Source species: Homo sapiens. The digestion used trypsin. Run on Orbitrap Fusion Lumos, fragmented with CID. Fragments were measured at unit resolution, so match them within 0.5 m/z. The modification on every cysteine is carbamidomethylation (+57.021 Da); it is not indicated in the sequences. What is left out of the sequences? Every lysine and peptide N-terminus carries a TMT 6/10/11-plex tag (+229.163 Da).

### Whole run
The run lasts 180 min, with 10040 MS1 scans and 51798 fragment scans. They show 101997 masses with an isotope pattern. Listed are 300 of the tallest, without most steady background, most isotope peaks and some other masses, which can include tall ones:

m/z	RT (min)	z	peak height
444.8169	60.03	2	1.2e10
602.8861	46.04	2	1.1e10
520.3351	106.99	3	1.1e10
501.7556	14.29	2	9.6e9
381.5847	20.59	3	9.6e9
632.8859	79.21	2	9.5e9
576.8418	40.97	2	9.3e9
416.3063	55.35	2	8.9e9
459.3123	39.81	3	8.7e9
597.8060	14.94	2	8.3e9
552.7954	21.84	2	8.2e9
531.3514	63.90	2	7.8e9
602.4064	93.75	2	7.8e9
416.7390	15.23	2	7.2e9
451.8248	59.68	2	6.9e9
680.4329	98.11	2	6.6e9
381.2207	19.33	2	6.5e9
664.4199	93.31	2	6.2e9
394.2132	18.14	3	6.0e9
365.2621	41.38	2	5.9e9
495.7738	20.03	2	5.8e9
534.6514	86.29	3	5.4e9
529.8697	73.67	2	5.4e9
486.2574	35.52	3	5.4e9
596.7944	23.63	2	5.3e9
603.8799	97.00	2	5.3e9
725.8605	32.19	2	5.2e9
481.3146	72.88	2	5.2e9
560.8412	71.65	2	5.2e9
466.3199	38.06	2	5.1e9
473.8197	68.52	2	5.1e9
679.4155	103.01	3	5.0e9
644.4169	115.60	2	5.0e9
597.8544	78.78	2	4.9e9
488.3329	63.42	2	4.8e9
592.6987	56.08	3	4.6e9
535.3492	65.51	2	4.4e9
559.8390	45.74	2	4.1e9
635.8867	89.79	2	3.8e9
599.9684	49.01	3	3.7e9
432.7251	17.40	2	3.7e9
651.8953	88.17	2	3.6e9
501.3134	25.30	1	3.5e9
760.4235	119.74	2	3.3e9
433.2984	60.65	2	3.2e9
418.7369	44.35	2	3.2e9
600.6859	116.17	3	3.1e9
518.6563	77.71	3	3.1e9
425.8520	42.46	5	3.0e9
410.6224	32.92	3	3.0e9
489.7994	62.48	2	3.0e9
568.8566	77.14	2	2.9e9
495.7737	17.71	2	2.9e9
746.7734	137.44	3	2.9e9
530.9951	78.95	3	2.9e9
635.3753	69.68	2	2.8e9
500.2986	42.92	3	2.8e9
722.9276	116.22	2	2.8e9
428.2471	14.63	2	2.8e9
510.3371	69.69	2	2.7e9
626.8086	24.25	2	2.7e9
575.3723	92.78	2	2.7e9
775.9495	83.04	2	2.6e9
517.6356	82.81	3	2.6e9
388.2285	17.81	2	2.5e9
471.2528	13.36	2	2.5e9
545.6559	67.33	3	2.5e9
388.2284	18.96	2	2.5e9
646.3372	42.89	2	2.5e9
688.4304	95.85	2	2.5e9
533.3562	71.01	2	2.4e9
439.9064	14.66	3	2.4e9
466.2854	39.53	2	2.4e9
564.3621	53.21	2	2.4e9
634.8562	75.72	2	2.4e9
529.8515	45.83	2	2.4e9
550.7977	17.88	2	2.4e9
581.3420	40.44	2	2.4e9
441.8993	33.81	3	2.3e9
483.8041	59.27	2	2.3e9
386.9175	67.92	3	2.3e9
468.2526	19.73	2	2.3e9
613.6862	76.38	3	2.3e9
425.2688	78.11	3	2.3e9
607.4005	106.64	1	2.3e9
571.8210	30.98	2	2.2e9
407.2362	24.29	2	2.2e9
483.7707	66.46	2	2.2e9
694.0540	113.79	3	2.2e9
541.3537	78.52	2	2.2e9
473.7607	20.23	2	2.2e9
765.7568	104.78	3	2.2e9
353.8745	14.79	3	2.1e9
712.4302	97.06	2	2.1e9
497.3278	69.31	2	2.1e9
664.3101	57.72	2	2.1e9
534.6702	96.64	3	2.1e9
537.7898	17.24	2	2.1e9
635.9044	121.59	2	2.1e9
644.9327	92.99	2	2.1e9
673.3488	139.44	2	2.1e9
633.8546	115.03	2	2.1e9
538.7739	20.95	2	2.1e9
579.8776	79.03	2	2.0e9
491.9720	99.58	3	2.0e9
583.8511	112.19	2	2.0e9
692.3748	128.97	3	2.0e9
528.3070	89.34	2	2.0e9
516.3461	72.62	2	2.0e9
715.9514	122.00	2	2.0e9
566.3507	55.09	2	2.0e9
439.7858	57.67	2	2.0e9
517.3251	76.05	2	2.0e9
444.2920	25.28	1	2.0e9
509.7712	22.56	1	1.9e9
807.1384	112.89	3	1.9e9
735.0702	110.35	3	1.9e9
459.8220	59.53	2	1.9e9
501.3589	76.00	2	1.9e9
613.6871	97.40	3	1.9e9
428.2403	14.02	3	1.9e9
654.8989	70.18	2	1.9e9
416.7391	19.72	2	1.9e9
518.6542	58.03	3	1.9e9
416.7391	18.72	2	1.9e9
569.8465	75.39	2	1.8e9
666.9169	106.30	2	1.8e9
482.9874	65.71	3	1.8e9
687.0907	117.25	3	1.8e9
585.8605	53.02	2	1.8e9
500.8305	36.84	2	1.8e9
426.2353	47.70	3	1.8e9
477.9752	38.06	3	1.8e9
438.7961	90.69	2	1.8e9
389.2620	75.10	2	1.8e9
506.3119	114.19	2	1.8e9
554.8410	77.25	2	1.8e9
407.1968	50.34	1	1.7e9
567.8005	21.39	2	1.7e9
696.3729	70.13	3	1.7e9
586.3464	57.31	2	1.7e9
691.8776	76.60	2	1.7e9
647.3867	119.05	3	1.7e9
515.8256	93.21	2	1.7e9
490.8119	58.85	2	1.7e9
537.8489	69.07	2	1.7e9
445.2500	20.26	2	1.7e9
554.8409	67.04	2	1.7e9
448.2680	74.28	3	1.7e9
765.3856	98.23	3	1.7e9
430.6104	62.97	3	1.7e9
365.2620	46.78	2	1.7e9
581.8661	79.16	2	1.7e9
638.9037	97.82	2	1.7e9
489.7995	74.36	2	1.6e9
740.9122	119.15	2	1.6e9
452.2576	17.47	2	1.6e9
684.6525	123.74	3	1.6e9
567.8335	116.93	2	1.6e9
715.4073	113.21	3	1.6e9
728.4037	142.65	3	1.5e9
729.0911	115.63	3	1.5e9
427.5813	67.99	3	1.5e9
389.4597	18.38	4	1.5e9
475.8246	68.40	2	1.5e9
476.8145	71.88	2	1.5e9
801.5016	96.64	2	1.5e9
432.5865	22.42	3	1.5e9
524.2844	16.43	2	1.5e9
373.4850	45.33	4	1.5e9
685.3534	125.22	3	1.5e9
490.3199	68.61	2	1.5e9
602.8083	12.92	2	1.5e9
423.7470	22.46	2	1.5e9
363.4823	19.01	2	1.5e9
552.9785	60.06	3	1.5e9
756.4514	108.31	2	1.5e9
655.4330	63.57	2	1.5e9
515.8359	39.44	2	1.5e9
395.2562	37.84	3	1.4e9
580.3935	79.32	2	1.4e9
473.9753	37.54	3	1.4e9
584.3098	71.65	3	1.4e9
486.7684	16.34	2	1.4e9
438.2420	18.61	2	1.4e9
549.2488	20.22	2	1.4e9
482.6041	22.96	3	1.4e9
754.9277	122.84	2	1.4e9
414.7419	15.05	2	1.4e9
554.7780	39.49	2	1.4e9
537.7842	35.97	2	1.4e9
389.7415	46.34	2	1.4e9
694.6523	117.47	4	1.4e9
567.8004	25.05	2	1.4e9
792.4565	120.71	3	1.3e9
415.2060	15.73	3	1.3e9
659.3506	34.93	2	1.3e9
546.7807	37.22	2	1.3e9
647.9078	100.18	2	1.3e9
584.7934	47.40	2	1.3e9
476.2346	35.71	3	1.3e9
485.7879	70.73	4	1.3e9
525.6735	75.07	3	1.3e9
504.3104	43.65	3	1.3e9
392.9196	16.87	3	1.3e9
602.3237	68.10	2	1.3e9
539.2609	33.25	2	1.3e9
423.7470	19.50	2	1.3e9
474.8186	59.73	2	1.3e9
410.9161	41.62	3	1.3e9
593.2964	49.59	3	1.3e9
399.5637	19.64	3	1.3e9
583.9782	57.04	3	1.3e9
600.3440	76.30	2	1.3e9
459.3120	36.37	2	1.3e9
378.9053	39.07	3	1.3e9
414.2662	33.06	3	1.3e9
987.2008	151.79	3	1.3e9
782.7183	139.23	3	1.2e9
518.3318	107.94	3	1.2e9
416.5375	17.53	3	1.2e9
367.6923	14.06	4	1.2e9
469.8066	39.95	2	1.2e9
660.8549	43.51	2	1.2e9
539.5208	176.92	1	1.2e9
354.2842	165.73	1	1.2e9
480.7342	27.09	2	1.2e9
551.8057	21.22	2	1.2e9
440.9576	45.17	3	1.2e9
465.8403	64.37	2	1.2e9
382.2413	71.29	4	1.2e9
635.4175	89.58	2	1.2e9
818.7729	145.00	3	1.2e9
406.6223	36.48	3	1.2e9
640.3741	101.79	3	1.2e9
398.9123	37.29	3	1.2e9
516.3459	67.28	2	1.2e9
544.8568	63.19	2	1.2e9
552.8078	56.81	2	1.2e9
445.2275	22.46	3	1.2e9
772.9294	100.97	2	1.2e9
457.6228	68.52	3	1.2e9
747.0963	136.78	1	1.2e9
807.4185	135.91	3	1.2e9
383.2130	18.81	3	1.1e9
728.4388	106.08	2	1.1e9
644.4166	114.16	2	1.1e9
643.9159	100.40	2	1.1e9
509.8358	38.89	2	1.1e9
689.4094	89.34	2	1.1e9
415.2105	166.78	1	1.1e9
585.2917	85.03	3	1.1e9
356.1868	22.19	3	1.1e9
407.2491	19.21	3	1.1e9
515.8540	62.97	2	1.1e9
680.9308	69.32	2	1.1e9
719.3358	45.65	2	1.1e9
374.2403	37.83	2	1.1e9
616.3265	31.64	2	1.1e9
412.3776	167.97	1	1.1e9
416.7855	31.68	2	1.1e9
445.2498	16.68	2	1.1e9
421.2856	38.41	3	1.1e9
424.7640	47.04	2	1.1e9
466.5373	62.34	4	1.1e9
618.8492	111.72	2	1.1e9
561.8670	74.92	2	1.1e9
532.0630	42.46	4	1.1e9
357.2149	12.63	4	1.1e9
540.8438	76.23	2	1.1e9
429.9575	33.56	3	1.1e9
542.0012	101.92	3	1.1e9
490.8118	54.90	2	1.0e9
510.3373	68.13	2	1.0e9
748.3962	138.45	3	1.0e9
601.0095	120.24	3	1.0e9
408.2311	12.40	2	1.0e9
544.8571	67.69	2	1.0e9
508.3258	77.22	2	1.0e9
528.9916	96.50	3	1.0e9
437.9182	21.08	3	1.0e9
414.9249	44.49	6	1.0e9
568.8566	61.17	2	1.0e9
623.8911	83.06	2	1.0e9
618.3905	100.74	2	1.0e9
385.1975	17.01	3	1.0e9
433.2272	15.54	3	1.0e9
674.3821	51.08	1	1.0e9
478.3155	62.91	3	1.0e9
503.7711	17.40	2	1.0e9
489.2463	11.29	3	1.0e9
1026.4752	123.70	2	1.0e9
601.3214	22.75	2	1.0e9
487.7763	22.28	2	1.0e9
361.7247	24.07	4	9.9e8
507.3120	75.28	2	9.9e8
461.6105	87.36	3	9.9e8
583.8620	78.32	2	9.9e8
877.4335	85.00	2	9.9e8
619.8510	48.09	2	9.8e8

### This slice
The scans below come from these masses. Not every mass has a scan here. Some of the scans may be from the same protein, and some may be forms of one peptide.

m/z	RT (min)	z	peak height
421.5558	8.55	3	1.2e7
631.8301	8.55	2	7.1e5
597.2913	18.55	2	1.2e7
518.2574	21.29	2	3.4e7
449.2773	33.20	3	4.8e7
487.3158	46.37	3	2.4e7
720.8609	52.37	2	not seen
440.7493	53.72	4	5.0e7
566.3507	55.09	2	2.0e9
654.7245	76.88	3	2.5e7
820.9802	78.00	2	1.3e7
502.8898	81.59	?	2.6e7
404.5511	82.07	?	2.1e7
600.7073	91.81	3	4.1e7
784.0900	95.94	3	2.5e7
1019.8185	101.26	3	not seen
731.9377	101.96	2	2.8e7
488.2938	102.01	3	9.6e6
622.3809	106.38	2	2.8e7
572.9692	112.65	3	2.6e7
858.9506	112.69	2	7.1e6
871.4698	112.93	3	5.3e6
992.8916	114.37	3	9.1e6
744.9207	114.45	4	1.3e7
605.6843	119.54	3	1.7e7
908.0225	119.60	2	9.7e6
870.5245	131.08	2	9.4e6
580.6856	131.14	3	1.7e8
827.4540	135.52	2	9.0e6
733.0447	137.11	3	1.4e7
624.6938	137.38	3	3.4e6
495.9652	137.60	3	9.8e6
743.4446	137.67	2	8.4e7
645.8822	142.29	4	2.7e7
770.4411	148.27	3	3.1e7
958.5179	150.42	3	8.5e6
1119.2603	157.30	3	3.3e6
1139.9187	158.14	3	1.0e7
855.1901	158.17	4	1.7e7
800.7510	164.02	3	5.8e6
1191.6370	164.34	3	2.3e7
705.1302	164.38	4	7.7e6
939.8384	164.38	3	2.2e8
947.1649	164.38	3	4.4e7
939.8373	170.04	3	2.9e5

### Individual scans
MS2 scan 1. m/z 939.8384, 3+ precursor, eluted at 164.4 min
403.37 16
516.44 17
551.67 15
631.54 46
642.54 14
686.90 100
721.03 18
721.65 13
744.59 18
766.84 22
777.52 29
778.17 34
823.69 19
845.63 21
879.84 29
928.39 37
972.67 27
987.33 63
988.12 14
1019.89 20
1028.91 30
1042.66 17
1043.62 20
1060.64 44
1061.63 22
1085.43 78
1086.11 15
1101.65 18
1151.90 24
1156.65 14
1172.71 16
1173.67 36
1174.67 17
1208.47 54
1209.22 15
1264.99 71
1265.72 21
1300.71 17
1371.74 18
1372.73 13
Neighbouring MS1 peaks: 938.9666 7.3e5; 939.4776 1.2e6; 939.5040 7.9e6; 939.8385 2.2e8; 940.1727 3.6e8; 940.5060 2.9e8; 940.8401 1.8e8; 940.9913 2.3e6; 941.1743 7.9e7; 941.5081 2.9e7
Possible identities:
- SVLLCGIEAQACILNTTLDLLDR (0.99)
From: Isochorismatase domain-containing protein 2 (ISOC2, Q96AB3)
Identified fragments: 403.37 [y(3)] | 516.44 [y(4)] | 631.54 [y(5)] | 642.54 [b(4)] | 744.59 [y(6)] | 766.84 [b(12)²⁺] | 823.69 [y(14)²⁺] | 845.63 [y(7)] | 879.84 [b(14)²⁺] | 972.67 [b(7)] | 987.33 [b(16)²⁺] | 1028.91 [b(17)-H2O²⁺] | 1042.66 [y(9)-H2O] | 1043.62 [y(9)-NH3] | 1060.64 [y(9)] | 1061.63 [y(9)+i] | 1085.43 [b(18)-H2O²⁺] | 1101.65 [b(8)] | 1151.90 [b(19)²⁺] | 1156.65 [y(10)-NH3] | 1172.71 [b(9)] | 1173.67 [y(10)] | 1174.67 [y(10)+i] | 1208.47 [b(20)²⁺] | 1264.99 [b(21)²⁺] | 1300.71 [b(10)] | 1371.74 [b(11)] | 1372.73 [b(11)+i]

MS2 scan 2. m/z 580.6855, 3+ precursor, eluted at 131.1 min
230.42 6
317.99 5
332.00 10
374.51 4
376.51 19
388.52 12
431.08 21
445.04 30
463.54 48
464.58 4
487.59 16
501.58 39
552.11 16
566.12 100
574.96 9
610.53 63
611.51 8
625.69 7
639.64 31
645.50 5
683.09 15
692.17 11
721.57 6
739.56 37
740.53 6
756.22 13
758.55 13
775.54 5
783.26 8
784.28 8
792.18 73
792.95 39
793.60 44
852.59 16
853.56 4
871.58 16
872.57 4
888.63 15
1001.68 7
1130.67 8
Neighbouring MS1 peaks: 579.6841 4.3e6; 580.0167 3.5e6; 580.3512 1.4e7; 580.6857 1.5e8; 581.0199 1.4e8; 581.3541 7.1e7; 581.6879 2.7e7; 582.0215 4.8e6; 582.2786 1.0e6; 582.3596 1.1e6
Possible identities:
- FRELIIEFSK (0.99)
From: Epidermal growth factor receptor (EGFR, P00533)
Identified fragments: 332.00 [b(3)²⁺] | 376.51 [y(1)] | 388.52 [b(4)²⁺] | 445.04 [b(5)²⁺] | 463.54 [y(2)] | 464.58 [y(2)+i] | 501.58 [b(6)²⁺] | 566.12 [b(7)²⁺] | 574.96 [p-H2O³⁺] | 610.53 [y(3)] | 611.51 [y(3)+i] | 639.64 [b(8)²⁺] | 645.50 [b(3)-NH3] | 721.57 [y(4)-H2O] | 739.56 [y(4)] | 740.53 [y(4)+i] | 758.55 [b(4)-NH3] | 775.54 [b(4)] | 852.59 [y(5)] | 853.56 [y(5)+i] | 888.63 [b(5)] | 1001.68 [b(6)] | 1130.67 [b(7)]

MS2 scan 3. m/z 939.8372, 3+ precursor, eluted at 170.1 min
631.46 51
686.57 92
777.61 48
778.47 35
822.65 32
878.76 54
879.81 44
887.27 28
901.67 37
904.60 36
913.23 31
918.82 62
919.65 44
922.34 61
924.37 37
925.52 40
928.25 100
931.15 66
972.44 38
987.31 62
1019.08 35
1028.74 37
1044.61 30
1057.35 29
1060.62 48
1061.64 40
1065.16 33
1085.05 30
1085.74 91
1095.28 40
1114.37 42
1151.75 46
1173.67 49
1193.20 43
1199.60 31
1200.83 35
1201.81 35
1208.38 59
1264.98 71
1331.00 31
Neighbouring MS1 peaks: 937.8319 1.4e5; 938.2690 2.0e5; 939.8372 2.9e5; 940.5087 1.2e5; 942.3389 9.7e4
Same precursor as scan 1, but 6 min later. The peaks in common include that scan's b(16)²⁺, b(19)²⁺, b(20)²⁺, b(21)²⁺, y(5), y(9) and y(10).
Possible identities:
- SVLLCGIEAQACILNTTLDLLDR (0.60)
From: Isochorismatase domain-containing protein 2 (ISOC2, Q96AB3), if the peptide is right
Identified fragments: 631.46 [y(5)] | 686.57 [b(11)²⁺] | 987.31 [b(16)²⁺] | 1060.62 [y(9)] | 1061.64 [y(9)+i] | 1151.75 [b(19)²⁺] | 1173.67 [y(10)] | 1208.38 [b(20)²⁺] | 1264.98 [b(21)²⁺]

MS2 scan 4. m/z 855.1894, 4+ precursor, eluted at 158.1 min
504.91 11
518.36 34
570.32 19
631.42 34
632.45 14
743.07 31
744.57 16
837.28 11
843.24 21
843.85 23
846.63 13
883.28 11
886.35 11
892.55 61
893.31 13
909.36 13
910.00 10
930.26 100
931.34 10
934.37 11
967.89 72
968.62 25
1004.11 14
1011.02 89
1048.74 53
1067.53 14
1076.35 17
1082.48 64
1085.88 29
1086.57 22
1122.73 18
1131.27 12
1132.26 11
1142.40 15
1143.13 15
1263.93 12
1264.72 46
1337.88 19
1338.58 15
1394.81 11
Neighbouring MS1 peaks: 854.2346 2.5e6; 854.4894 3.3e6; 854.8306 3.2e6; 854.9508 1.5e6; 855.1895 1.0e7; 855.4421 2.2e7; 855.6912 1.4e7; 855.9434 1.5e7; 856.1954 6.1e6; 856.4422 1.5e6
Possible identities:
- EQQLQSTLQQAQGFHSEIEDFLLELTR (0.90)
From: Microtubule-actin cross-linking factor 1, isoforms 1/2/3/4/5 (MACF1, Q9UPN3)
Identified fragments: 518.36 [y(4)] | 631.42 [y(5)] | 632.45 [y(5)+i] | 743.07 [b(11)²⁺] | 744.57 [y(6)] | 909.36 [b(14)²⁺] | 967.89 [y(16)²⁺] | 968.62 [b(15)-H2O²⁺] | 1067.53 [y(18)²⁺] | 1085.88 [b(17)²⁺] | 1131.27 [y(19)²⁺] | 1142.40 [b(18)²⁺] | 1337.88 [b(21)²⁺]

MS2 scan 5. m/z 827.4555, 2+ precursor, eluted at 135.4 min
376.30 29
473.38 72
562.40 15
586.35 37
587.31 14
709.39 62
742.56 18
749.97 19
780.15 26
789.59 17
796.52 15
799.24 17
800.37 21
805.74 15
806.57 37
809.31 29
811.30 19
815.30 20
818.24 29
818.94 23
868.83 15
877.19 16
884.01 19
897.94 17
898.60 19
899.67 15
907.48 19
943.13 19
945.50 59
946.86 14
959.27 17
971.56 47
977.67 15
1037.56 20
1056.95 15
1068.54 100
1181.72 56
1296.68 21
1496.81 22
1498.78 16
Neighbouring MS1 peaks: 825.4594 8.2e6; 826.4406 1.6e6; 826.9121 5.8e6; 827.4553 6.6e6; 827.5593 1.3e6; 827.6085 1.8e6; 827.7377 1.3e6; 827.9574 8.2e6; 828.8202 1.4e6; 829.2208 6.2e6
Possible identities:
- QDIPFDFWK (0.99)
From: Ectonucleoside triphosphate diphosphohydrolase 6 (ENTPD6, O75354)
Identified fragments: 376.30 [y(1)] | 473.38 [b(2)] | 562.40 [y(2)] | 586.35 [b(3)] | 587.31 [b(3)+i] | 709.39 [y(3)] | 945.50 [b(6)] | 971.56 [y(5)] | 1068.54 [y(6)] | 1181.72 [y(7)] | 1296.68 [y(8)]

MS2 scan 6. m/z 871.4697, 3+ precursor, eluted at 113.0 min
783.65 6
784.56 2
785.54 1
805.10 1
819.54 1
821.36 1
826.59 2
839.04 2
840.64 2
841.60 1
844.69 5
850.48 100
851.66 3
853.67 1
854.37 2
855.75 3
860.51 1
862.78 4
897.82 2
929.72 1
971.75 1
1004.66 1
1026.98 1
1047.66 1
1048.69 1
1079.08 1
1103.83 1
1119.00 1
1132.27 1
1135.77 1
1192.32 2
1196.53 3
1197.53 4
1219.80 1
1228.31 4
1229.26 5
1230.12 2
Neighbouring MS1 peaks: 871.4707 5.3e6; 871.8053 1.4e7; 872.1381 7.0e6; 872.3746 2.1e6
Possible identities:
- LAQENM(+15.99)DLFKEQWEK (0.90)
From: Catenin alpha-1 (CTNNA1, P35221)
Identified fragments: 783.65 [y(8)²⁺]

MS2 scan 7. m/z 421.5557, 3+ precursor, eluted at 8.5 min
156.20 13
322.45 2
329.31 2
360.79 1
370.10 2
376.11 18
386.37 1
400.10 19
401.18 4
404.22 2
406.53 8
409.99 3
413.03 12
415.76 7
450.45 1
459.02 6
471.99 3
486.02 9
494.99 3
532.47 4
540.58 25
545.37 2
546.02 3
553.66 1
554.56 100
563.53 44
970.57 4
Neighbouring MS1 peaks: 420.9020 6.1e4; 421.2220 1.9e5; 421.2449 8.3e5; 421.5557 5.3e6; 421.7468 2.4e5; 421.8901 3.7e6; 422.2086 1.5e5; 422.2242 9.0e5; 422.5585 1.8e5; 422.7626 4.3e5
Possible identities:
- RQEQAGAHH (0.99)
From: Cytochrome c oxidase assembly factor 4 homolog, mitochondrial (COA4, Q9NYJ1)
Identified fragments: 156.20 [y(1)] | 322.45 [b(3)²⁺] | 386.37 [b(1)] | 413.03 [b(5)-H2O²⁺] | 415.76 [p-H2O³⁺] | 486.02 [b(7)²⁺] | 554.56 [b(8)²⁺] | 970.57 [b(7)]

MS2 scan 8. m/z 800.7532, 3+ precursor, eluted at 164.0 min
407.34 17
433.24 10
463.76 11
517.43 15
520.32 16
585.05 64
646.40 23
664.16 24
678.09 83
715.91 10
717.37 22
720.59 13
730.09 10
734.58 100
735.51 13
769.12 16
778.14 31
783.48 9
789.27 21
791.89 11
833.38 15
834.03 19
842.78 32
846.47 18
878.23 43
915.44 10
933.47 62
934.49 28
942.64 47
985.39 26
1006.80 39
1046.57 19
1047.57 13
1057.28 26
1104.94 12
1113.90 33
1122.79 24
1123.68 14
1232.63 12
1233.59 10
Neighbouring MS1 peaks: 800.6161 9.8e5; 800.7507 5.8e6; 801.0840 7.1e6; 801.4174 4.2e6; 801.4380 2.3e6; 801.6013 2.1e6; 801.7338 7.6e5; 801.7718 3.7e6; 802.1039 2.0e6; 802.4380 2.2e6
Possible identities:
- DTVHMLLEWLSEAEQTLR (0.99)
From: Microtubule-actin cross-linking factor 1, isoforms 1/2/3/4/5 (MACF1, Q9UPN3)
Identified fragments: 407.34 [b(5)²⁺] | 463.76 [b(6)²⁺] | 517.43 [y(4)] | 520.32 [b(7)²⁺] | 585.05 [b(8)²⁺] | 646.40 [y(5)] | 678.09 [b(9)²⁺] | 717.37 [y(6)] | 734.58 [b(10)²⁺] | 769.12 [b(11)-H2O²⁺] | 778.14 [b(11)²⁺] | 842.78 [b(12)²⁺] | 846.47 [y(7)] | 878.23 [b(13)²⁺] | 915.44 [y(8)-H2O] | 933.47 [y(8)] | 934.49 [y(8)+i] | 942.64 [b(14)²⁺] | 1006.80 [b(15)²⁺] | 1046.57 [y(9)] | 1047.57 [y(9)+i] | 1057.28 [b(16)²⁺] | 1113.90 [b(17)²⁺] | 1232.63 [y(10)] | 1233.59 [y(10)+i]

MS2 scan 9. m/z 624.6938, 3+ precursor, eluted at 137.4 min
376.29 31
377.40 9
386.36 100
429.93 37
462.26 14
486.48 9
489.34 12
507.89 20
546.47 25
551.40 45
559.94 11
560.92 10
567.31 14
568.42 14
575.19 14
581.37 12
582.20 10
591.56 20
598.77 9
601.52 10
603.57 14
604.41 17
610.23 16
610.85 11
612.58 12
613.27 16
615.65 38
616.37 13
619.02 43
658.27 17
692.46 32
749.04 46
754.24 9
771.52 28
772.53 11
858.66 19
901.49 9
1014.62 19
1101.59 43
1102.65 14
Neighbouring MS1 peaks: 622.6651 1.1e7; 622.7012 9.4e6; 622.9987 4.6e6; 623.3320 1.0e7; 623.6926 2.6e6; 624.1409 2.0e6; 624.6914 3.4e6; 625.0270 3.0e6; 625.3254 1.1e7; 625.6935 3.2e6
Possible identities:
- FDVYFISPQGLK (0.99)
From: Methyl-CpG-binding domain protein 4 (MBD4, O95243)
Identified fragments: 376.29 [y(1)] | 386.36 [y(5)²⁺] | 429.93 [y(6)²⁺] | 486.48 [y(7)²⁺] | 489.34 [y(2)] | 507.89 [b(6)²⁺] | 546.47 [y(3)] | 551.40 [b(7)²⁺] | 559.94 [y(8)²⁺] | 619.02 [p-H2O³⁺] | 692.46 [b(10)²⁺] | 771.52 [y(5)] | 772.53 [y(5)+i] | 858.66 [y(6)] | 901.49 [b(5)] | 1014.62 [b(6)] | 1101.59 [b(7)] | 1102.65 [b(7)+i]

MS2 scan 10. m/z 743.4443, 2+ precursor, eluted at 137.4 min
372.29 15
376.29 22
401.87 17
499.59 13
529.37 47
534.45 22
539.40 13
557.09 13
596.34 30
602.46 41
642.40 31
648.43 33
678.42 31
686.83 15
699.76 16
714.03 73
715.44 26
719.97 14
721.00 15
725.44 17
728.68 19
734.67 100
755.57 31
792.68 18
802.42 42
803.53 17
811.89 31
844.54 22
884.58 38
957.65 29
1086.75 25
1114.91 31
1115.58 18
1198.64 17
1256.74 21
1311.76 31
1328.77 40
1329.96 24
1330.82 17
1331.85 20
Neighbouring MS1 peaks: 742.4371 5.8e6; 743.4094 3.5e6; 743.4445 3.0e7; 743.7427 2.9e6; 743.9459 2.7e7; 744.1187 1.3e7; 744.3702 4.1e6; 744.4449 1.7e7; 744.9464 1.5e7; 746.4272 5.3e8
Possible identities:
- GLELLENSLLR (0.99)
From: Glomulin (GLMN, Q92990)
Identified fragments: 372.29 [a(2)] | 529.37 [b(3)] | 602.46 [y(5)] | 642.40 [b(4)] | 734.67 [p-H2O²⁺] | 755.57 [b(5)] | 844.54 [y(7)] | 884.58 [b(6)] | 957.65 [y(8)] | 1086.75 [y(9)] | 1198.64 [b(9)] | 1311.76 [b(10)]

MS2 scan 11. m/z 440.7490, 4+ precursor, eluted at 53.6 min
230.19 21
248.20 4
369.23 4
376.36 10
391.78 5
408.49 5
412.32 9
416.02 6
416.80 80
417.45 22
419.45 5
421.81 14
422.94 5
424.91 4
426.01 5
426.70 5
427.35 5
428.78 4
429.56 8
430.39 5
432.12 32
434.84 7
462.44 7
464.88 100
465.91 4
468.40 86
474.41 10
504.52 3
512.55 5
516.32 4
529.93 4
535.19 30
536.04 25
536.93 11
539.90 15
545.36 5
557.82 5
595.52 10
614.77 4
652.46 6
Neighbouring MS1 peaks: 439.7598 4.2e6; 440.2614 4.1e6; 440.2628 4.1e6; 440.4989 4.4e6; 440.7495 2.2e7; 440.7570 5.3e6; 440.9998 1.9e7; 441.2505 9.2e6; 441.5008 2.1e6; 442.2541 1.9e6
Possible identities:
- RAPQMDWNRK (0.99)
From: Na(+)/H(+) exchange regulatory cofactor NHE-RF2 (NHERF2, Q15599)
Identified fragments: 376.36 [y(1)] | 416.80 [y(4)²⁺] | 464.88 [b(6)²⁺] | 474.41 [y(5)²⁺] | 539.90 [y(6)²⁺] | 557.82 [b(7)²⁺] | 614.77 [b(8)²⁺] | 652.46 [y(8)²⁺]

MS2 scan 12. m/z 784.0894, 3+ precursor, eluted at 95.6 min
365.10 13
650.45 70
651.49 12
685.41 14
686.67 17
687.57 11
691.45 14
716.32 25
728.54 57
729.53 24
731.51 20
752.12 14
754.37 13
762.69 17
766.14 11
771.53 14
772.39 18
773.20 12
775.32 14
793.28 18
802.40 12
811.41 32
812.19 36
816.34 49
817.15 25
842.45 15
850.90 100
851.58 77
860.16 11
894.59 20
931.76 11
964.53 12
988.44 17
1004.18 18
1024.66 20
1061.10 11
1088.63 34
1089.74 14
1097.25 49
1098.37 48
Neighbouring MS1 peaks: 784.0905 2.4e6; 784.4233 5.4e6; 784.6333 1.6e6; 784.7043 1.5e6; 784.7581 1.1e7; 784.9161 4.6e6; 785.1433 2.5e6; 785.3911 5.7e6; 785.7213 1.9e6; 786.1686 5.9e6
Possible identities:
- NGLQSCPIKEDSFLQR (0.99)
From: Epidermal growth factor receptor (EGFR, P00533)
Identified fragments: 650.45 [y(5)] | 651.49 [y(5)+i] | 731.51 [y(10)²⁺] | 811.41 [y(11)²⁺] | 850.90 [b(11)²⁺] | 894.59 [y(7) or b(12)²⁺] | 1004.18 [y(15)²⁺] | 1024.66 [b(14)²⁺] | 1088.63 [b(15)²⁺]

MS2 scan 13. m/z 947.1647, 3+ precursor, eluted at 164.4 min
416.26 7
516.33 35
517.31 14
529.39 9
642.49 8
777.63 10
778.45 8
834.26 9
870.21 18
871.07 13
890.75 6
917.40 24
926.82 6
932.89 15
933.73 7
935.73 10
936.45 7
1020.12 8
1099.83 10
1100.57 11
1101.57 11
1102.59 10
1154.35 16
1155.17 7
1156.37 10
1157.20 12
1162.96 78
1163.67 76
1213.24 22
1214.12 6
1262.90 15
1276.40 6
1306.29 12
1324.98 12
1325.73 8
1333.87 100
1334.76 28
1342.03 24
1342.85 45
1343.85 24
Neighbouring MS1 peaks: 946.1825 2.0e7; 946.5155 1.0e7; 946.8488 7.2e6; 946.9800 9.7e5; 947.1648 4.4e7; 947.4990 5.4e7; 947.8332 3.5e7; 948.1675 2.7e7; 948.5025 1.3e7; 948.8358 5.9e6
Possible identities: no confident match

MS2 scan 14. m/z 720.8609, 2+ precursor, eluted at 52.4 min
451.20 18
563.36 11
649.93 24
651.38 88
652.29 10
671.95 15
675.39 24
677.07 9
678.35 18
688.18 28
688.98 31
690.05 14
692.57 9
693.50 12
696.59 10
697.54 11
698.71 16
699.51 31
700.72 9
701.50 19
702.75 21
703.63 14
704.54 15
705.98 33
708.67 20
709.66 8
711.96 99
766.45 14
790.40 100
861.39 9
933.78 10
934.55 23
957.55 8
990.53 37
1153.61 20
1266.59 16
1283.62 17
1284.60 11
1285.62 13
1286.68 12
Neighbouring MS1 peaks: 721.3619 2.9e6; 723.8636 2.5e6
Possible identities:
- GSTAEN(+0.98)AEYLR (0.99)
From: Epidermal growth factor receptor (EGFR, P00533)
Identified fragments: 451.20 [y(3)] | 563.36 [y(4)-NH3] | 651.38 [y(5)] | 652.29 [y(5)+i] | 675.39 [b(5)] | 711.96 [p-H2O²⁺] | 766.45 [y(6)] | 790.40 [b(6)] | 861.39 [b(7)] | 990.53 [b(8)] | 1153.61 [b(9)] | 1266.59 [b(10)]

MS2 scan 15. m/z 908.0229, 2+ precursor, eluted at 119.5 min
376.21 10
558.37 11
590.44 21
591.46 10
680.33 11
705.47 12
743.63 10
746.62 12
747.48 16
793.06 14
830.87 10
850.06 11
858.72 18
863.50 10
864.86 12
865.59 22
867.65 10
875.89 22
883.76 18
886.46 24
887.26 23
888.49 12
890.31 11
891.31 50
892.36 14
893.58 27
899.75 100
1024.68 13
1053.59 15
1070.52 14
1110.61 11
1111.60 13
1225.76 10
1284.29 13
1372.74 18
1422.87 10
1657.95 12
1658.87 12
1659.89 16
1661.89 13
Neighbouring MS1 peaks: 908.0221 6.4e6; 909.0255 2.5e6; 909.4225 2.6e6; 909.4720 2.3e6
Possible identities:
- TLNFSNYGVTLK (0.90)
From: Metastasis-associated in colon cancer protein 1 (MACC1, Q6ZN28)
Identified fragments: 376.21 [y(1)] | 558.37 [b(3)] | 590.44 [y(3)] | 591.46 [y(3)+i] | 705.47 [b(4)] | 746.62 [y(5)] | 1110.61 [y(8)] | 1225.76 [b(9)] | 1422.87 [b(11)-NH3]

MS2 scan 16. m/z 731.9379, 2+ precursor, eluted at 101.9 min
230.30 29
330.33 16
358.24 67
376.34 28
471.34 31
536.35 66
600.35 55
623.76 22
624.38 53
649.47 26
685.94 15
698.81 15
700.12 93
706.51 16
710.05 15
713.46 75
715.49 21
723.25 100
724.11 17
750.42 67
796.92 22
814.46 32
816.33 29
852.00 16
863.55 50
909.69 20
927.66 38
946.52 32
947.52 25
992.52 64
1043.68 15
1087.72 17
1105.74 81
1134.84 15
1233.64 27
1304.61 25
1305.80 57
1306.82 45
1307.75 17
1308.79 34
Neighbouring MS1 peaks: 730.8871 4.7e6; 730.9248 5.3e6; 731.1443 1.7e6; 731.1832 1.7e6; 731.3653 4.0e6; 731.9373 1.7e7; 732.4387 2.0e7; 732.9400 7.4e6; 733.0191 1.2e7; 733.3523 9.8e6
Possible identities:
- QIEITICK (0.99)
From: Microtubule-actin cross-linking factor 1, isoforms 1/2/3/4/5 (MACF1, Q9UPN3)
Identified fragments: 330.33 [a(1)] | 358.24 [b(1)] | 376.34 [y(1)] | 471.34 [b(2)] | 536.35 [y(2)] | 600.35 [b(3)] | 649.47 [y(3)] | 713.46 [b(4)] | 723.25 [p-H2O²⁺] | 750.42 [y(4)] | 814.46 [b(5)] | 863.55 [y(5)] | 909.69 [b(6)-H2O] | 927.66 [b(6)] | 992.52 [y(6)] | 1087.72 [b(7)] | 1105.74 [y(7)]

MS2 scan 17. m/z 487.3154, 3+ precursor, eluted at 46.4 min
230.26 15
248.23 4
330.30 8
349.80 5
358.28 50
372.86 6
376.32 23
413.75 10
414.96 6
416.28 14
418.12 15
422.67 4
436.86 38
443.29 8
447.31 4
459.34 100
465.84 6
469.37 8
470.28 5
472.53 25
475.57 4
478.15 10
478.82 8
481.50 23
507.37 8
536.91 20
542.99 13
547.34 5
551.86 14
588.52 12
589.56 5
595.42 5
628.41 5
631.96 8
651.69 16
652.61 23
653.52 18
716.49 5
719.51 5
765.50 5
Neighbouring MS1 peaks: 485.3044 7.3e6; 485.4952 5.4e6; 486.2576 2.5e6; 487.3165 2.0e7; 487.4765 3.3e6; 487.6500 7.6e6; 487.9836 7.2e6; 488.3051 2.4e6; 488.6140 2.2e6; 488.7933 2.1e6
Possible identities:
- RTGTVQVLK (0.80)
- RSTVAQLVK (0.10)
Another sequence also explains some of the peaks.
From: Microtubule-actin cross-linking factor 1, isoforms 1/2/3/4/5 (MACF1, Q9UPN3), if the peptide is right
Identified fragments for the first candidate: 358.28 [a(1) or y(1)-H2O] | 372.86 [b(5)²⁺] | 376.32 [y(1)] | 436.86 [b(6)²⁺] | 469.37 [b(2)-H2O] | 481.50 [p-H2O³⁺] | 542.99 [b(8)²⁺] | 588.52 [y(3)] | 589.56 [y(3)+i] | 716.49 [y(4)]

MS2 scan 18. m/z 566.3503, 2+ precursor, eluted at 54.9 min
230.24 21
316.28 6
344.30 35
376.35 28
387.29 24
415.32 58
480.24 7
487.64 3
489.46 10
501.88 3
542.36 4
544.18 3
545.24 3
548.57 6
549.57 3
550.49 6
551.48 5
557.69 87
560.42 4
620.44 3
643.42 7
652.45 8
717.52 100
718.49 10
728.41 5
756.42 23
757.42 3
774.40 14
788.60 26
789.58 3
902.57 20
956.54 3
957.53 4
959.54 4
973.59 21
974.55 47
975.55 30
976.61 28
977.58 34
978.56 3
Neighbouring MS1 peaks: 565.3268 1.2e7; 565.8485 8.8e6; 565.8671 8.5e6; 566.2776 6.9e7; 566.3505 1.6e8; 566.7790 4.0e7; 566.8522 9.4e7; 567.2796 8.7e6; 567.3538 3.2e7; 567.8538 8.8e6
Possible identities: no reliable match

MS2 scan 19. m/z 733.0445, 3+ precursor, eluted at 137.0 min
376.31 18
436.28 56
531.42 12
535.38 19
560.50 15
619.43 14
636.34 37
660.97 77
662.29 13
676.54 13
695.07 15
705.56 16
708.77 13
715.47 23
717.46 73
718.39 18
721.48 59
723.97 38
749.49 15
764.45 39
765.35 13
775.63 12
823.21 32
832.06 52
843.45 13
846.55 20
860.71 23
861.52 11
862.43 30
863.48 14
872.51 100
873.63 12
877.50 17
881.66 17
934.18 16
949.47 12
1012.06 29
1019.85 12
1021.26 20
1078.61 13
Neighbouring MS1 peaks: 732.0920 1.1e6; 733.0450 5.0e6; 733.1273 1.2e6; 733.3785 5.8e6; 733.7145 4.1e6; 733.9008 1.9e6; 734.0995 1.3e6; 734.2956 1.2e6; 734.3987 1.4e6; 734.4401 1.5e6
Possible identities:
- AWDFLSENQLQTVNFR (0.99)
From: Centromere protein N (CENPN, Q96H22)
Identified fragments: 436.28 [y(3)] | 535.38 [y(4)] | 560.50 [y(9)²⁺] | 636.34 [y(5)] | 660.97 [b(9)²⁺] | 717.46 [b(10)²⁺] | 749.49 [b(4)] | 764.45 [y(6)] | 765.35 [y(6)+i] | 823.21 [b(12)-H2O²⁺] | 832.06 [b(12)²⁺] | 862.43 [b(5)] | 863.48 [b(5)+i] | 872.51 [b(13)-H2O²⁺] | 877.50 [y(7)] | 881.66 [b(13)²⁺] | 1012.06 [b(15)²⁺] | 1078.61 [b(7)]

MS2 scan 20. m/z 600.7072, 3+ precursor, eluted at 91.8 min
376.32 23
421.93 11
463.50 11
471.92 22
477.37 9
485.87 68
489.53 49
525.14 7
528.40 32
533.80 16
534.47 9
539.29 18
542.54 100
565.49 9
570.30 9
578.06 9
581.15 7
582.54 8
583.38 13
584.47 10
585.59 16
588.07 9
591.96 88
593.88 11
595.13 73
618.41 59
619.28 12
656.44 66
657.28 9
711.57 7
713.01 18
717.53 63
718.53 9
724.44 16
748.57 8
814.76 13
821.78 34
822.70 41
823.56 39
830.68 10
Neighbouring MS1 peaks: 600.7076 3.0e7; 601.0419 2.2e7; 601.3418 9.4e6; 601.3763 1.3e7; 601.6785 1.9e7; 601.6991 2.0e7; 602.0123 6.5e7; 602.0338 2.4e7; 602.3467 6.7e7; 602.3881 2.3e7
Possible identities:
- RTLQNQLVELK (0.99)
From: Microtubule-actin cross-linking factor 1, isoforms 1/2/3/4/5 (MACF1, Q9UPN3)
Identified fragments: 376.32 [y(1)] | 421.93 [b(5)²⁺] | 485.87 [b(6)²⁺] | 489.53 [y(2)] | 542.54 [b(7)²⁺] | 582.54 [b(3)-H2O] | 591.96 [b(8)²⁺] | 595.13 [p-H2O³⁺] | 618.41 [y(3)] | 619.28 [y(3)+i] | 656.44 [b(9)²⁺] | 711.57 [b(4)-NH3] | 713.01 [b(10)²⁺] | 717.53 [y(4)] | 718.53 [y(4)+i] | 830.68 [y(5)]

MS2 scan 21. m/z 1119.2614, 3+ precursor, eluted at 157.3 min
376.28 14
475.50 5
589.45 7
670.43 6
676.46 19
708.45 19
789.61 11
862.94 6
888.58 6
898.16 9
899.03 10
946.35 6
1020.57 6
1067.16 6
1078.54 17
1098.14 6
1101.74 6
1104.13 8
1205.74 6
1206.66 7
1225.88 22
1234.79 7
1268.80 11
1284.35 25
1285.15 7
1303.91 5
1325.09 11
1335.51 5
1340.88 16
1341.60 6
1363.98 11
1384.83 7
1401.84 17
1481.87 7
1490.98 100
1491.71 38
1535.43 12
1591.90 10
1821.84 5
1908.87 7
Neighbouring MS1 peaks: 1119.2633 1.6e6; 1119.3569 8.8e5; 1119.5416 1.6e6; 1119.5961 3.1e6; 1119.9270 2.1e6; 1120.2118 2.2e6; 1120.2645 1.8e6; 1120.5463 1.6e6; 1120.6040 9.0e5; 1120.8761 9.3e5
Possible identities:
- LVDISYGGEN(+0.98)GFNQAIELSTEVLSNVK (0.65)
- LVDISYGGENGFN(+0.98)QAIELSTEVLSNVK (0.10)
- LVDISYGGENGFNQ(+0.98)AIELSTEVLSNVK (0.05)
Localization is not certain.
From: Eukaryotic peptide chain release factor subunit 1 (ETF1, P62495), if the peptide is right
Identified fragments for the first candidate: 376.28 [y(1)] | 475.50 [y(2)] | 589.45 [y(3)] | 670.43 [b(4)] | 676.46 [y(4)] | 789.61 [y(5)] | 862.94 [b(14)²⁺] | 888.58 [y(6)] | 1067.16 [b(18)-H2O²⁺] | 1101.74 [y(8)-NH3] | 1205.74 [y(9)] | 1225.88 [b(21)-H2O²⁺] | 1234.79 [b(21)²⁺] | 1284.35 [b(22)²⁺] | 1340.88 [b(23)²⁺] | 1481.87 [b(26)-H2O²⁺] | 1490.98 [b(26)²⁺] | 1908.87 [b(16)]

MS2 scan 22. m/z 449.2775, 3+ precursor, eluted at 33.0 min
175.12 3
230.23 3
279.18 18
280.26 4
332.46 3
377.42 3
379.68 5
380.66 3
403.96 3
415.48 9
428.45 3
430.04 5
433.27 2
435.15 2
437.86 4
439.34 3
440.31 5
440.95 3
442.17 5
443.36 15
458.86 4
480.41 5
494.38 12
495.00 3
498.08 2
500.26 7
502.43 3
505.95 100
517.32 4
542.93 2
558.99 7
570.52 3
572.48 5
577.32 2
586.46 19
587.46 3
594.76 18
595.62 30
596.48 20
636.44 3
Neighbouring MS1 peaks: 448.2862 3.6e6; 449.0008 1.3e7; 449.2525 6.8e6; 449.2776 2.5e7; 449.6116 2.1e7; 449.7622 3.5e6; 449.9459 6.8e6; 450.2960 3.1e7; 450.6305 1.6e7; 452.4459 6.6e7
Possible identities:
- LKESAPSR (0.99)
From: Retinol dehydrogenase 11 (RDH11, Q8TC12)
Identified fragments: 175.12 [y(1)] | 415.48 [b(3)²⁺] | 443.36 [p-H2O³⁺] | 494.38 [b(5)²⁺] | 502.43 [y(7)²⁺] | 517.32 [y(5)] | 586.46 [b(7)²⁺]

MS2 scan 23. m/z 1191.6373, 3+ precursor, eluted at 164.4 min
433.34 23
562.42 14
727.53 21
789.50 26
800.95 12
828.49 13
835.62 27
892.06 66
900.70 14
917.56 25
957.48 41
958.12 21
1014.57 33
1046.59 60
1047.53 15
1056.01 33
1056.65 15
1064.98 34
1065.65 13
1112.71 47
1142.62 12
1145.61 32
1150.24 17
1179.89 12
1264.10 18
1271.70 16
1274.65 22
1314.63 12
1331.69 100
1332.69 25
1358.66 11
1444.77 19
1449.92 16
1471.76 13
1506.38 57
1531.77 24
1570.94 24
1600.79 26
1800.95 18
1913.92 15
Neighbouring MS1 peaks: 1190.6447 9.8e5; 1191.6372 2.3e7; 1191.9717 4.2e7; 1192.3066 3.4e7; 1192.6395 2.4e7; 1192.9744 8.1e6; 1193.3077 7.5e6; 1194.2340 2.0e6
Possible identities:
- AIAQSQSVQESLESLLQSIGEVEQNLEGK (0.99)
From: Microtubule-actin cross-linking factor 1, isoforms 1/2/3/4/5 (MACF1, Q9UPN3)
Identified fragments: 433.34 [y(2)] | 562.42 [y(3)] | 789.50 [y(5)] | 800.95 [b(13)²⁺] | 828.49 [b(6)] | 835.62 [b(14)-H2O²⁺] | 892.06 [b(15)-H2O²⁺] | 917.56 [y(6)] | 957.48 [b(16)²⁺] | 1014.57 [b(8)] | 1046.59 [y(7)] | 1047.53 [y(7)+i] | 1056.01 [b(18)-H2O²⁺] | 1064.98 [b(18)²⁺] | 1112.71 [b(19)-H2O²⁺] | 1142.62 [b(9)] | 1145.61 [y(8)] | 1150.24 [b(20)²⁺] | 1264.10 [b(22)²⁺] | 1271.70 [b(10)] | 1274.65 [y(9)] | 1314.63 [y(10)-NH3] | 1331.69 [y(10)] | 1332.69 [y(10)+i] | 1358.66 [b(11)] | 1444.77 [y(11)] | 1449.92 [b(25)²⁺] | 1471.76 [b(12)] | 1506.38 [b(26)²⁺] | 1531.77 [y(12)] | 1570.94 [b(27)²⁺] | 1600.79 [b(13)] | 1800.95 [b(15)] | 1913.92 [b(16)]

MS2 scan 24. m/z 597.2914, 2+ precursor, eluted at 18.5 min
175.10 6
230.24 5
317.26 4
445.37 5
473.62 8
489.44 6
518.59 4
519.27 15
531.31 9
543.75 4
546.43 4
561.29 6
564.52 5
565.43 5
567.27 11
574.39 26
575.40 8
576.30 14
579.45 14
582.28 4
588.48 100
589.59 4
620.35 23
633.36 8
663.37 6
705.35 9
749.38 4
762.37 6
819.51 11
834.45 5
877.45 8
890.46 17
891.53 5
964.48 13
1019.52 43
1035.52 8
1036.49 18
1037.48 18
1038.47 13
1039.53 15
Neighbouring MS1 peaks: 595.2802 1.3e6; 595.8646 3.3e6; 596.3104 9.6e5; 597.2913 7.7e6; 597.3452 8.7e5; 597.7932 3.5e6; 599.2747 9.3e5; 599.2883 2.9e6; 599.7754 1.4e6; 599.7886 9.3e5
Possible identities:
- SQEMGGAER (0.99)
From: Trinucleotide repeat-containing gene 18 protein (TNRC18, O15417)
Identified fragments: 175.10 [y(1)] | 317.26 [b(1)] | 445.37 [b(2)] | 489.44 [y(5)] | 546.43 [a(3)] | 574.39 [b(3)] | 575.40 [b(3)+i] | 588.48 [p-H2O²⁺] | 620.35 [y(6)] | 705.35 [b(4)] | 749.38 [y(7)] | 762.37 [b(5)] | 819.51 [b(6)] | 877.45 [y(8)] | 890.46 [b(7)] | 891.53 [b(7)+i] | 1019.52 [b(8)]

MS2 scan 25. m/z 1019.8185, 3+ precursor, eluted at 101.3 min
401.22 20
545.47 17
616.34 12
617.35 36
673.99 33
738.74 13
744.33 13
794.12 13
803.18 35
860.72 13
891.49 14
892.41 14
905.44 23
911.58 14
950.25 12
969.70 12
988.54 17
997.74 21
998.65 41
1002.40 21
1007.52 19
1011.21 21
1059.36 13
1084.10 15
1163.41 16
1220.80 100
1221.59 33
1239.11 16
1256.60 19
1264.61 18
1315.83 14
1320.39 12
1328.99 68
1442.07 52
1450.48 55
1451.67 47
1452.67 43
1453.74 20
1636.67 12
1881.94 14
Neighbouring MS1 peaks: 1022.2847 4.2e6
Possible identities:
- GEEAFQMSEVDEESGLKDSEPER selected as M+1 (0.90)
- GEEAFQ(+0.98)MSEVDEESGLKDSEPER (0.05)
A deamidated peptide is hard to tell from a heavier isotope of the unmodified one.
From: Zinc finger protein 638 (ZNF638, Q14966)
Identified fragments for the first candidate: 401.22 [y(3)] | 545.47 [b(3) or y(7)²⁺] | 616.34 [b(4)] | 617.35 [y(5)] | 673.99 [y(10)²⁺] | 738.74 [y(11)²⁺] | 794.12 [y(12)-H2O²⁺] | 803.18 [y(12)²⁺] | 860.72 [y(13)²⁺] | 891.49 [b(6)] | 1163.41 [b(17)²⁺] | 1220.80 [b(18)²⁺] | 1256.60 [y(20)²⁺] | 1328.99 [b(20)²⁺] | 1442.07 [b(22)²⁺]

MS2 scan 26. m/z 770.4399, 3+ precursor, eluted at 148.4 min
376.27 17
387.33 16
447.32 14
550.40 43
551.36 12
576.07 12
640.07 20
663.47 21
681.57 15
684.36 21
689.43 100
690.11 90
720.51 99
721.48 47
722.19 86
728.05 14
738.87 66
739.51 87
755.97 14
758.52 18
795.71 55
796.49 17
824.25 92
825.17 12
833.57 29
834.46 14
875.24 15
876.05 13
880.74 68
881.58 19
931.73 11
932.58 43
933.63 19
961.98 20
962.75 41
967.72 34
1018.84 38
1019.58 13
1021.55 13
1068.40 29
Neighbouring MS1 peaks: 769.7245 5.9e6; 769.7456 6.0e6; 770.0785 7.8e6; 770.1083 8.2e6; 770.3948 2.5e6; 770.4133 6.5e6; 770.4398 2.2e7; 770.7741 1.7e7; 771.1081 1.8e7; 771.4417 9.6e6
Possible identities:
- VFSSSQGVEQVVLGLYIVR (0.90)
From: U6 snRNA-associated Sm-like protein LSm8 (LSM8, O95777)
Identified fragments: 387.33 [y(3)] | 550.40 [y(4)] | 551.36 [y(4)+i] | 576.07 [b(9)²⁺] | 640.07 [b(10)²⁺] | 663.47 [y(5)] | 689.43 [b(11)²⁺] | 720.51 [y(6)] | 721.48 [y(6)+i] | 738.87 [b(12)²⁺] | 795.71 [b(13)²⁺] | 824.25 [b(14)²⁺] | 833.57 [y(7)] | 834.46 [y(7)+i] | 880.74 [b(15)²⁺] | 932.58 [y(8)] | 933.63 [y(8)+i] | 961.98 [b(16)²⁺] | 1018.84 [b(17)²⁺] | 1021.55 [b(8)] | 1068.40 [b(18)²⁺]

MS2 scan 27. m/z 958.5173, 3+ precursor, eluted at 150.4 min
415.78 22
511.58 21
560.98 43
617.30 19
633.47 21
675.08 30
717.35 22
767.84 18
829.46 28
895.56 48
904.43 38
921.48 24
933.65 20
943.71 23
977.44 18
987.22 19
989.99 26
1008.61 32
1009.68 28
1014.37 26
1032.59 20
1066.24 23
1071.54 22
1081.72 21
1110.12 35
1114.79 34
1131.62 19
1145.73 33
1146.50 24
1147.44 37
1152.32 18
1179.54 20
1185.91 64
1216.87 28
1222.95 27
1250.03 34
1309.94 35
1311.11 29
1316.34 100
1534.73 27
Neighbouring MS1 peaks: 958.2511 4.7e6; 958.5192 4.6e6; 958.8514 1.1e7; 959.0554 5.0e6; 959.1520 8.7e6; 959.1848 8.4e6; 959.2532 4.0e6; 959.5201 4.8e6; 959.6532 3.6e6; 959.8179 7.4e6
Possible identities:
- EATADISDVWLNLAHIYVEQK (0.99)
From: RNA polymerase-associated protein CTR9 homolog (CTR9, Q6PD62)
Identified fragments: 415.78 [b(6)²⁺] | 633.47 [y(3)] | 717.35 [b(5)] | 829.46 [b(13)²⁺] | 895.56 [y(5)] | 921.48 [y(13)²⁺] | 933.65 [b(15)²⁺] | 989.99 [b(16)²⁺] | 1008.61 [y(6)] | 1032.59 [b(8)] | 1071.54 [b(17)²⁺] | 1131.62 [b(9)] | 1145.73 [y(7)] | 1185.91 [b(19)²⁺] | 1216.87 [y(8)] | 1222.95 [y(19)²⁺] | 1250.03 [b(20)²⁺]

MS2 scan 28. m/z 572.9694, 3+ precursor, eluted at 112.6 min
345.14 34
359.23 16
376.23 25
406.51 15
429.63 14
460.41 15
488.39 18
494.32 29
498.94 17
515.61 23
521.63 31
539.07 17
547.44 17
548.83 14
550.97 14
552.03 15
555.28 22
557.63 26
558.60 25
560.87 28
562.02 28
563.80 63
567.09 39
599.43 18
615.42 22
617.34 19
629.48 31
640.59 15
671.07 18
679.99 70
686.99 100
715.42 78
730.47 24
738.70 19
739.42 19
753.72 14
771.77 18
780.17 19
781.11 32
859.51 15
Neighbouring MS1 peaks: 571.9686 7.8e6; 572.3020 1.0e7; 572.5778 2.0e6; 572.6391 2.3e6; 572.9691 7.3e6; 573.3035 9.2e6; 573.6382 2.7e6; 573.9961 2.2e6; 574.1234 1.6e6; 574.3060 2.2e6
Possible identities:
- DDRIEELEEALR (0.99)
From: ELKS/Rab6-interacting/CAST family member 1 (ERC1, Q8IUD2)
Identified fragments: 345.14 [b(1)] | 359.23 [y(3)] | 460.41 [b(2)] | 488.39 [y(4)] | 494.32 [b(6)²⁺] | 550.97 [b(7)²⁺] | 567.09 [p-H2O³⁺] | 615.42 [b(8)²⁺] | 617.34 [y(5)] | 629.48 [y(10)²⁺] | 679.99 [b(9)²⁺] | 686.99 [y(11)²⁺] | 715.42 [b(10)²⁺] | 730.47 [y(6)] | 771.77 [b(11)²⁺] | 859.51 [y(7)]

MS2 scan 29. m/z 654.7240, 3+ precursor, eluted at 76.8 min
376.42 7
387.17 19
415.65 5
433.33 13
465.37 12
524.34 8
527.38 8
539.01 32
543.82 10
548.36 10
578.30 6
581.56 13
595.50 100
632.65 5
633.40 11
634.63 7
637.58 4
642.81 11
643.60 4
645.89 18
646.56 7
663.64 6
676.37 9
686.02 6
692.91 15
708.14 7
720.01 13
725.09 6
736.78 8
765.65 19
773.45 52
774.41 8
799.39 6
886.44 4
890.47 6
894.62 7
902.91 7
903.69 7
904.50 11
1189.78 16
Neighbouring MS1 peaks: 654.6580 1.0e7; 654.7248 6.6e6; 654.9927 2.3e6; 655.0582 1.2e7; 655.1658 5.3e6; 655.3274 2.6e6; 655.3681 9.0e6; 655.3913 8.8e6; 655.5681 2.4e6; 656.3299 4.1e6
Possible identities:
- NKEVFIPQDGK (0.99)
From: Cysteine--tRNA ligase, cytoplasmic (CARS1, P49589)
Identified fragments: 376.42 [y(1)] | 387.17 [y(5)²⁺] | 433.33 [y(2)] | 465.37 [b(4)²⁺] | 539.01 [b(5)²⁺] | 548.36 [y(3)] | 595.50 [b(6)²⁺] | 676.37 [y(4)] | 708.14 [b(8)²⁺] | 765.65 [b(9)²⁺] | 773.45 [y(5)] | 774.41 [y(5)+i] | 886.44 [y(6)] | 1189.78 [b(6)]

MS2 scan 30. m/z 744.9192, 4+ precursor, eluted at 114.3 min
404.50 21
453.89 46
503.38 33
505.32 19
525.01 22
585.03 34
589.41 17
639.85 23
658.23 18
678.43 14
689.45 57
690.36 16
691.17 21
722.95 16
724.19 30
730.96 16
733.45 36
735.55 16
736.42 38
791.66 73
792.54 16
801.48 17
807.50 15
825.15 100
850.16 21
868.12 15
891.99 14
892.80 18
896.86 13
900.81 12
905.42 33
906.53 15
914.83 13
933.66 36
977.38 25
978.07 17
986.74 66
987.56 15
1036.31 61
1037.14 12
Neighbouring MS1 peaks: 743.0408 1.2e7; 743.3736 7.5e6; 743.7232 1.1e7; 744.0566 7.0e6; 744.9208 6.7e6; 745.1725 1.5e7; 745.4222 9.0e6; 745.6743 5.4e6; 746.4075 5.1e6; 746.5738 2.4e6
Possible identities:
- VPPNGLVVYCGTIVTEEGKEK (0.99)
From: Eukaryotic peptide chain release factor subunit 1 (ETF1, P62495)
Identified fragments: 505.32 [y(2)] | 525.01 [y(5)²⁺] | 589.41 [y(6)²⁺] | 639.85 [y(7)²⁺] | 658.23 [y(13)³⁺] | 689.45 [y(8)²⁺] | 691.17 [y(14)³⁺] | 724.19 [y(15)³⁺] | 791.66 [b(13)-H2O²⁺] | 807.50 [b(6)] | 825.15 [y(11)²⁺] | 850.16 [b(14)²⁺] | 900.81 [b(15)²⁺] | 905.42 [y(12)²⁺] | 986.74 [y(13)²⁺] | 1036.31 [y(14)²⁺]

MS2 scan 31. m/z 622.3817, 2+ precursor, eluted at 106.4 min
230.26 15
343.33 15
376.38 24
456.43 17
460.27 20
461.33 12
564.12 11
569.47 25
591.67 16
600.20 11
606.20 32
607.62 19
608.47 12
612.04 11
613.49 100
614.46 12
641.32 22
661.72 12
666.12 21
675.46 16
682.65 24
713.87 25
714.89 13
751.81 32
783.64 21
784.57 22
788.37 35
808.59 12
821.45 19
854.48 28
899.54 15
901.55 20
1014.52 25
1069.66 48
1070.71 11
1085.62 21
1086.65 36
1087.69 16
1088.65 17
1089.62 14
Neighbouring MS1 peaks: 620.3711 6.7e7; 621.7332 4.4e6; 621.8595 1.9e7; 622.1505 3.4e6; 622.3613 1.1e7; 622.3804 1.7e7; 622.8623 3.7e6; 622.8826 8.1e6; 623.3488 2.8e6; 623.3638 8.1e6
Possible identities:
- LLLLTNGDR (0.99)
From: N-acylneuraminate-9-phosphatase (NANP, Q8TBE9)
Identified fragments: 343.33 [b(1)] | 456.43 [b(2)] | 569.47 [b(3)] | 613.49 [p-H2O²⁺] | 675.46 [y(6)] | 682.65 [b(4)] | 783.64 [b(5)] | 788.37 [y(7)] | 901.55 [y(8)] | 1069.66 [b(8)] | 1070.71 [b(8)+i]

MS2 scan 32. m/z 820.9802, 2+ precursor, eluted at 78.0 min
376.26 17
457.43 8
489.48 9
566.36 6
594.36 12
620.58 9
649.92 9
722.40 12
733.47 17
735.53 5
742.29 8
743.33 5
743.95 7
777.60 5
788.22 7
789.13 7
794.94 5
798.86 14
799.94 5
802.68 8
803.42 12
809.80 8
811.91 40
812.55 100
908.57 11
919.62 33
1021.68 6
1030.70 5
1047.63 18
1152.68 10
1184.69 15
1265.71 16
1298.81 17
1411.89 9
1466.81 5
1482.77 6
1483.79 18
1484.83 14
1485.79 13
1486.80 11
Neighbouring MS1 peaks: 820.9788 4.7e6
Possible identities:
- LNHQGELMLK (0.99)
From: Microtubule-actin cross-linking factor 1, isoforms 1/2/3/4/5 (MACF1, Q9UPN3)
Identified fragments: 376.26 [y(1)] | 457.43 [b(2)] | 489.48 [y(2)] | 566.36 [a(3)] | 594.36 [b(3)] | 620.58 [y(3)] | 649.92 [y(9)²⁺] | 722.40 [b(4)] | 733.47 [y(4)] | 811.91 [p-H2O²⁺] | 908.57 [b(6)] | 919.62 [y(6)] | 1021.68 [b(7)] | 1030.70 [y(7)-NH3] | 1047.63 [y(7)] | 1152.68 [b(8)] | 1184.69 [y(8)] | 1265.71 [b(9)] | 1298.81 [y(9)]

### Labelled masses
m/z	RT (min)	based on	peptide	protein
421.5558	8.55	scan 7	RQEQAGAHH	COA4
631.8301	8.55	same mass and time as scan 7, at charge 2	RQEQAGAHH	COA4
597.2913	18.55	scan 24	SQEMGGAER	TNRC18
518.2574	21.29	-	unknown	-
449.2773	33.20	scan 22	LKESAPSR	RDH11
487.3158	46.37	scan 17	RTGTVQVLK (uncertain)	MACF1, if the peptide is right
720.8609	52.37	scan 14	GSTAEN(+0.98)AEYLR	EGFR
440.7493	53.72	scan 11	RAPQMDWNRK	NHERF2
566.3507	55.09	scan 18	unknown	-
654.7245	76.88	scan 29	NKEVFIPQDGK	CARS1
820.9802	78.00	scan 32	LNHQGELMLK	MACF1
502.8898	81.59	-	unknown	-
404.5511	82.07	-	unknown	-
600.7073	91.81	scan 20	RTLQNQLVELK	MACF1
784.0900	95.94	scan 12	NGLQSCPIKEDSFLQR	EGFR
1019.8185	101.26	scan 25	GEEAFQMSEVDEESGLKDSEPER selected as M+1	ZNF638
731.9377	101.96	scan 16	QIEITICK	MACF1
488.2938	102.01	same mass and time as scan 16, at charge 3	QIEITICK	MACF1
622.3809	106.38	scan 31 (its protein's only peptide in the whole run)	LLLLTNGDR	NANP (rests on one peptide)
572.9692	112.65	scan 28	DDRIEELEEALR	ERC1
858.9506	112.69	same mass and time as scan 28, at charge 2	DDRIEELEEALR	ERC1
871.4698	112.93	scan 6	LAQENM(+15.99)DLFKEQWEK	CTNNA1
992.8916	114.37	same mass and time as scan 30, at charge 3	VPPNGLVVYCGTIVTEEGKEK	ETF1
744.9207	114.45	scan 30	VPPNGLVVYCGTIVTEEGKEK	ETF1
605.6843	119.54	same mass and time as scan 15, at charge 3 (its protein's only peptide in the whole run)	TLNFSNYGVTLK	MACC1 (rests on one peptide)
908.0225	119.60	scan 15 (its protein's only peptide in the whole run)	TLNFSNYGVTLK	MACC1 (rests on one peptide)
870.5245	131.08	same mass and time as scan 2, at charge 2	FRELIIEFSK	EGFR
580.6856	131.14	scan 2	FRELIIEFSK	EGFR
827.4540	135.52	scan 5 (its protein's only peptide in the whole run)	QDIPFDFWK	ENTPD6 (rests on one peptide)
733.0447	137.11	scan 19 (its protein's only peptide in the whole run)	AWDFLSENQLQTVNFR	CENPN (rests on one peptide)
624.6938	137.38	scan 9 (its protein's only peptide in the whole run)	FDVYFISPQGLK	MBD4 (rests on one peptide)
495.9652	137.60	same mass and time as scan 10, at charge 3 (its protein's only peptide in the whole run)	GLELLENSLLR	GLMN (rests on one peptide)
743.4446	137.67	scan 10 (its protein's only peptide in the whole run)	GLELLENSLLR	GLMN (rests on one peptide)
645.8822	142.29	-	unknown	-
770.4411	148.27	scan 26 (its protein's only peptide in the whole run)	VFSSSQGVEQVVLGLYIVR	LSM8 (rests on one peptide)
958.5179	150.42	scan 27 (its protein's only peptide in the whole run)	EATADISDVWLNLAHIYVEQK	CTR9 (rests on one peptide)
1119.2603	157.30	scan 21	LVDISYGGEN(+0.98)GFNQAIELSTEVLSNVK (uncertain)	ETF1, if the peptide is right
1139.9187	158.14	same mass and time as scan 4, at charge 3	EQQLQSTLQQAQGFHSEIEDFLLELTR	MACF1
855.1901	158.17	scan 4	EQQLQSTLQQAQGFHSEIEDFLLELTR	MACF1
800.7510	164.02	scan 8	DTVHMLLEWLSEAEQTLR	MACF1
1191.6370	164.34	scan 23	AIAQSQSVQESLESLLQSIGEVEQNLEGK	MACF1
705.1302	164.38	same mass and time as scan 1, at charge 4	SVLLCGIEAQACILNTTLDLLDR	ISOC2
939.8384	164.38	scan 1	SVLLCGIEAQACILNTTLDLLDR	ISOC2
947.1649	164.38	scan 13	unknown	-
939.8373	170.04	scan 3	SVLLCGIEAQACILNTTLDLLDR (uncertain)	ISOC2, if the peptide is right

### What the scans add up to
- Scans 2, 12 and 14: 3 peptides of Epidermal growth factor receptor (EGFR, P00533). These scans cover residues 961-970, 1053-1068 and 1189-1199 of its 1210 residues.
- Scans 4, 8, 16, 20, 23 and 32: 6 peptides of Microtubule-actin cross-linking factor 1, isoforms 1/2/3/4/5 (MACF1, Q9UPN3). These scans cover residues 881-888, 4110-4138, 4876-4886, 6173-6182, 6324-6350 and 6776-6793 of its 7388 residues. Scan 17 may belong here too.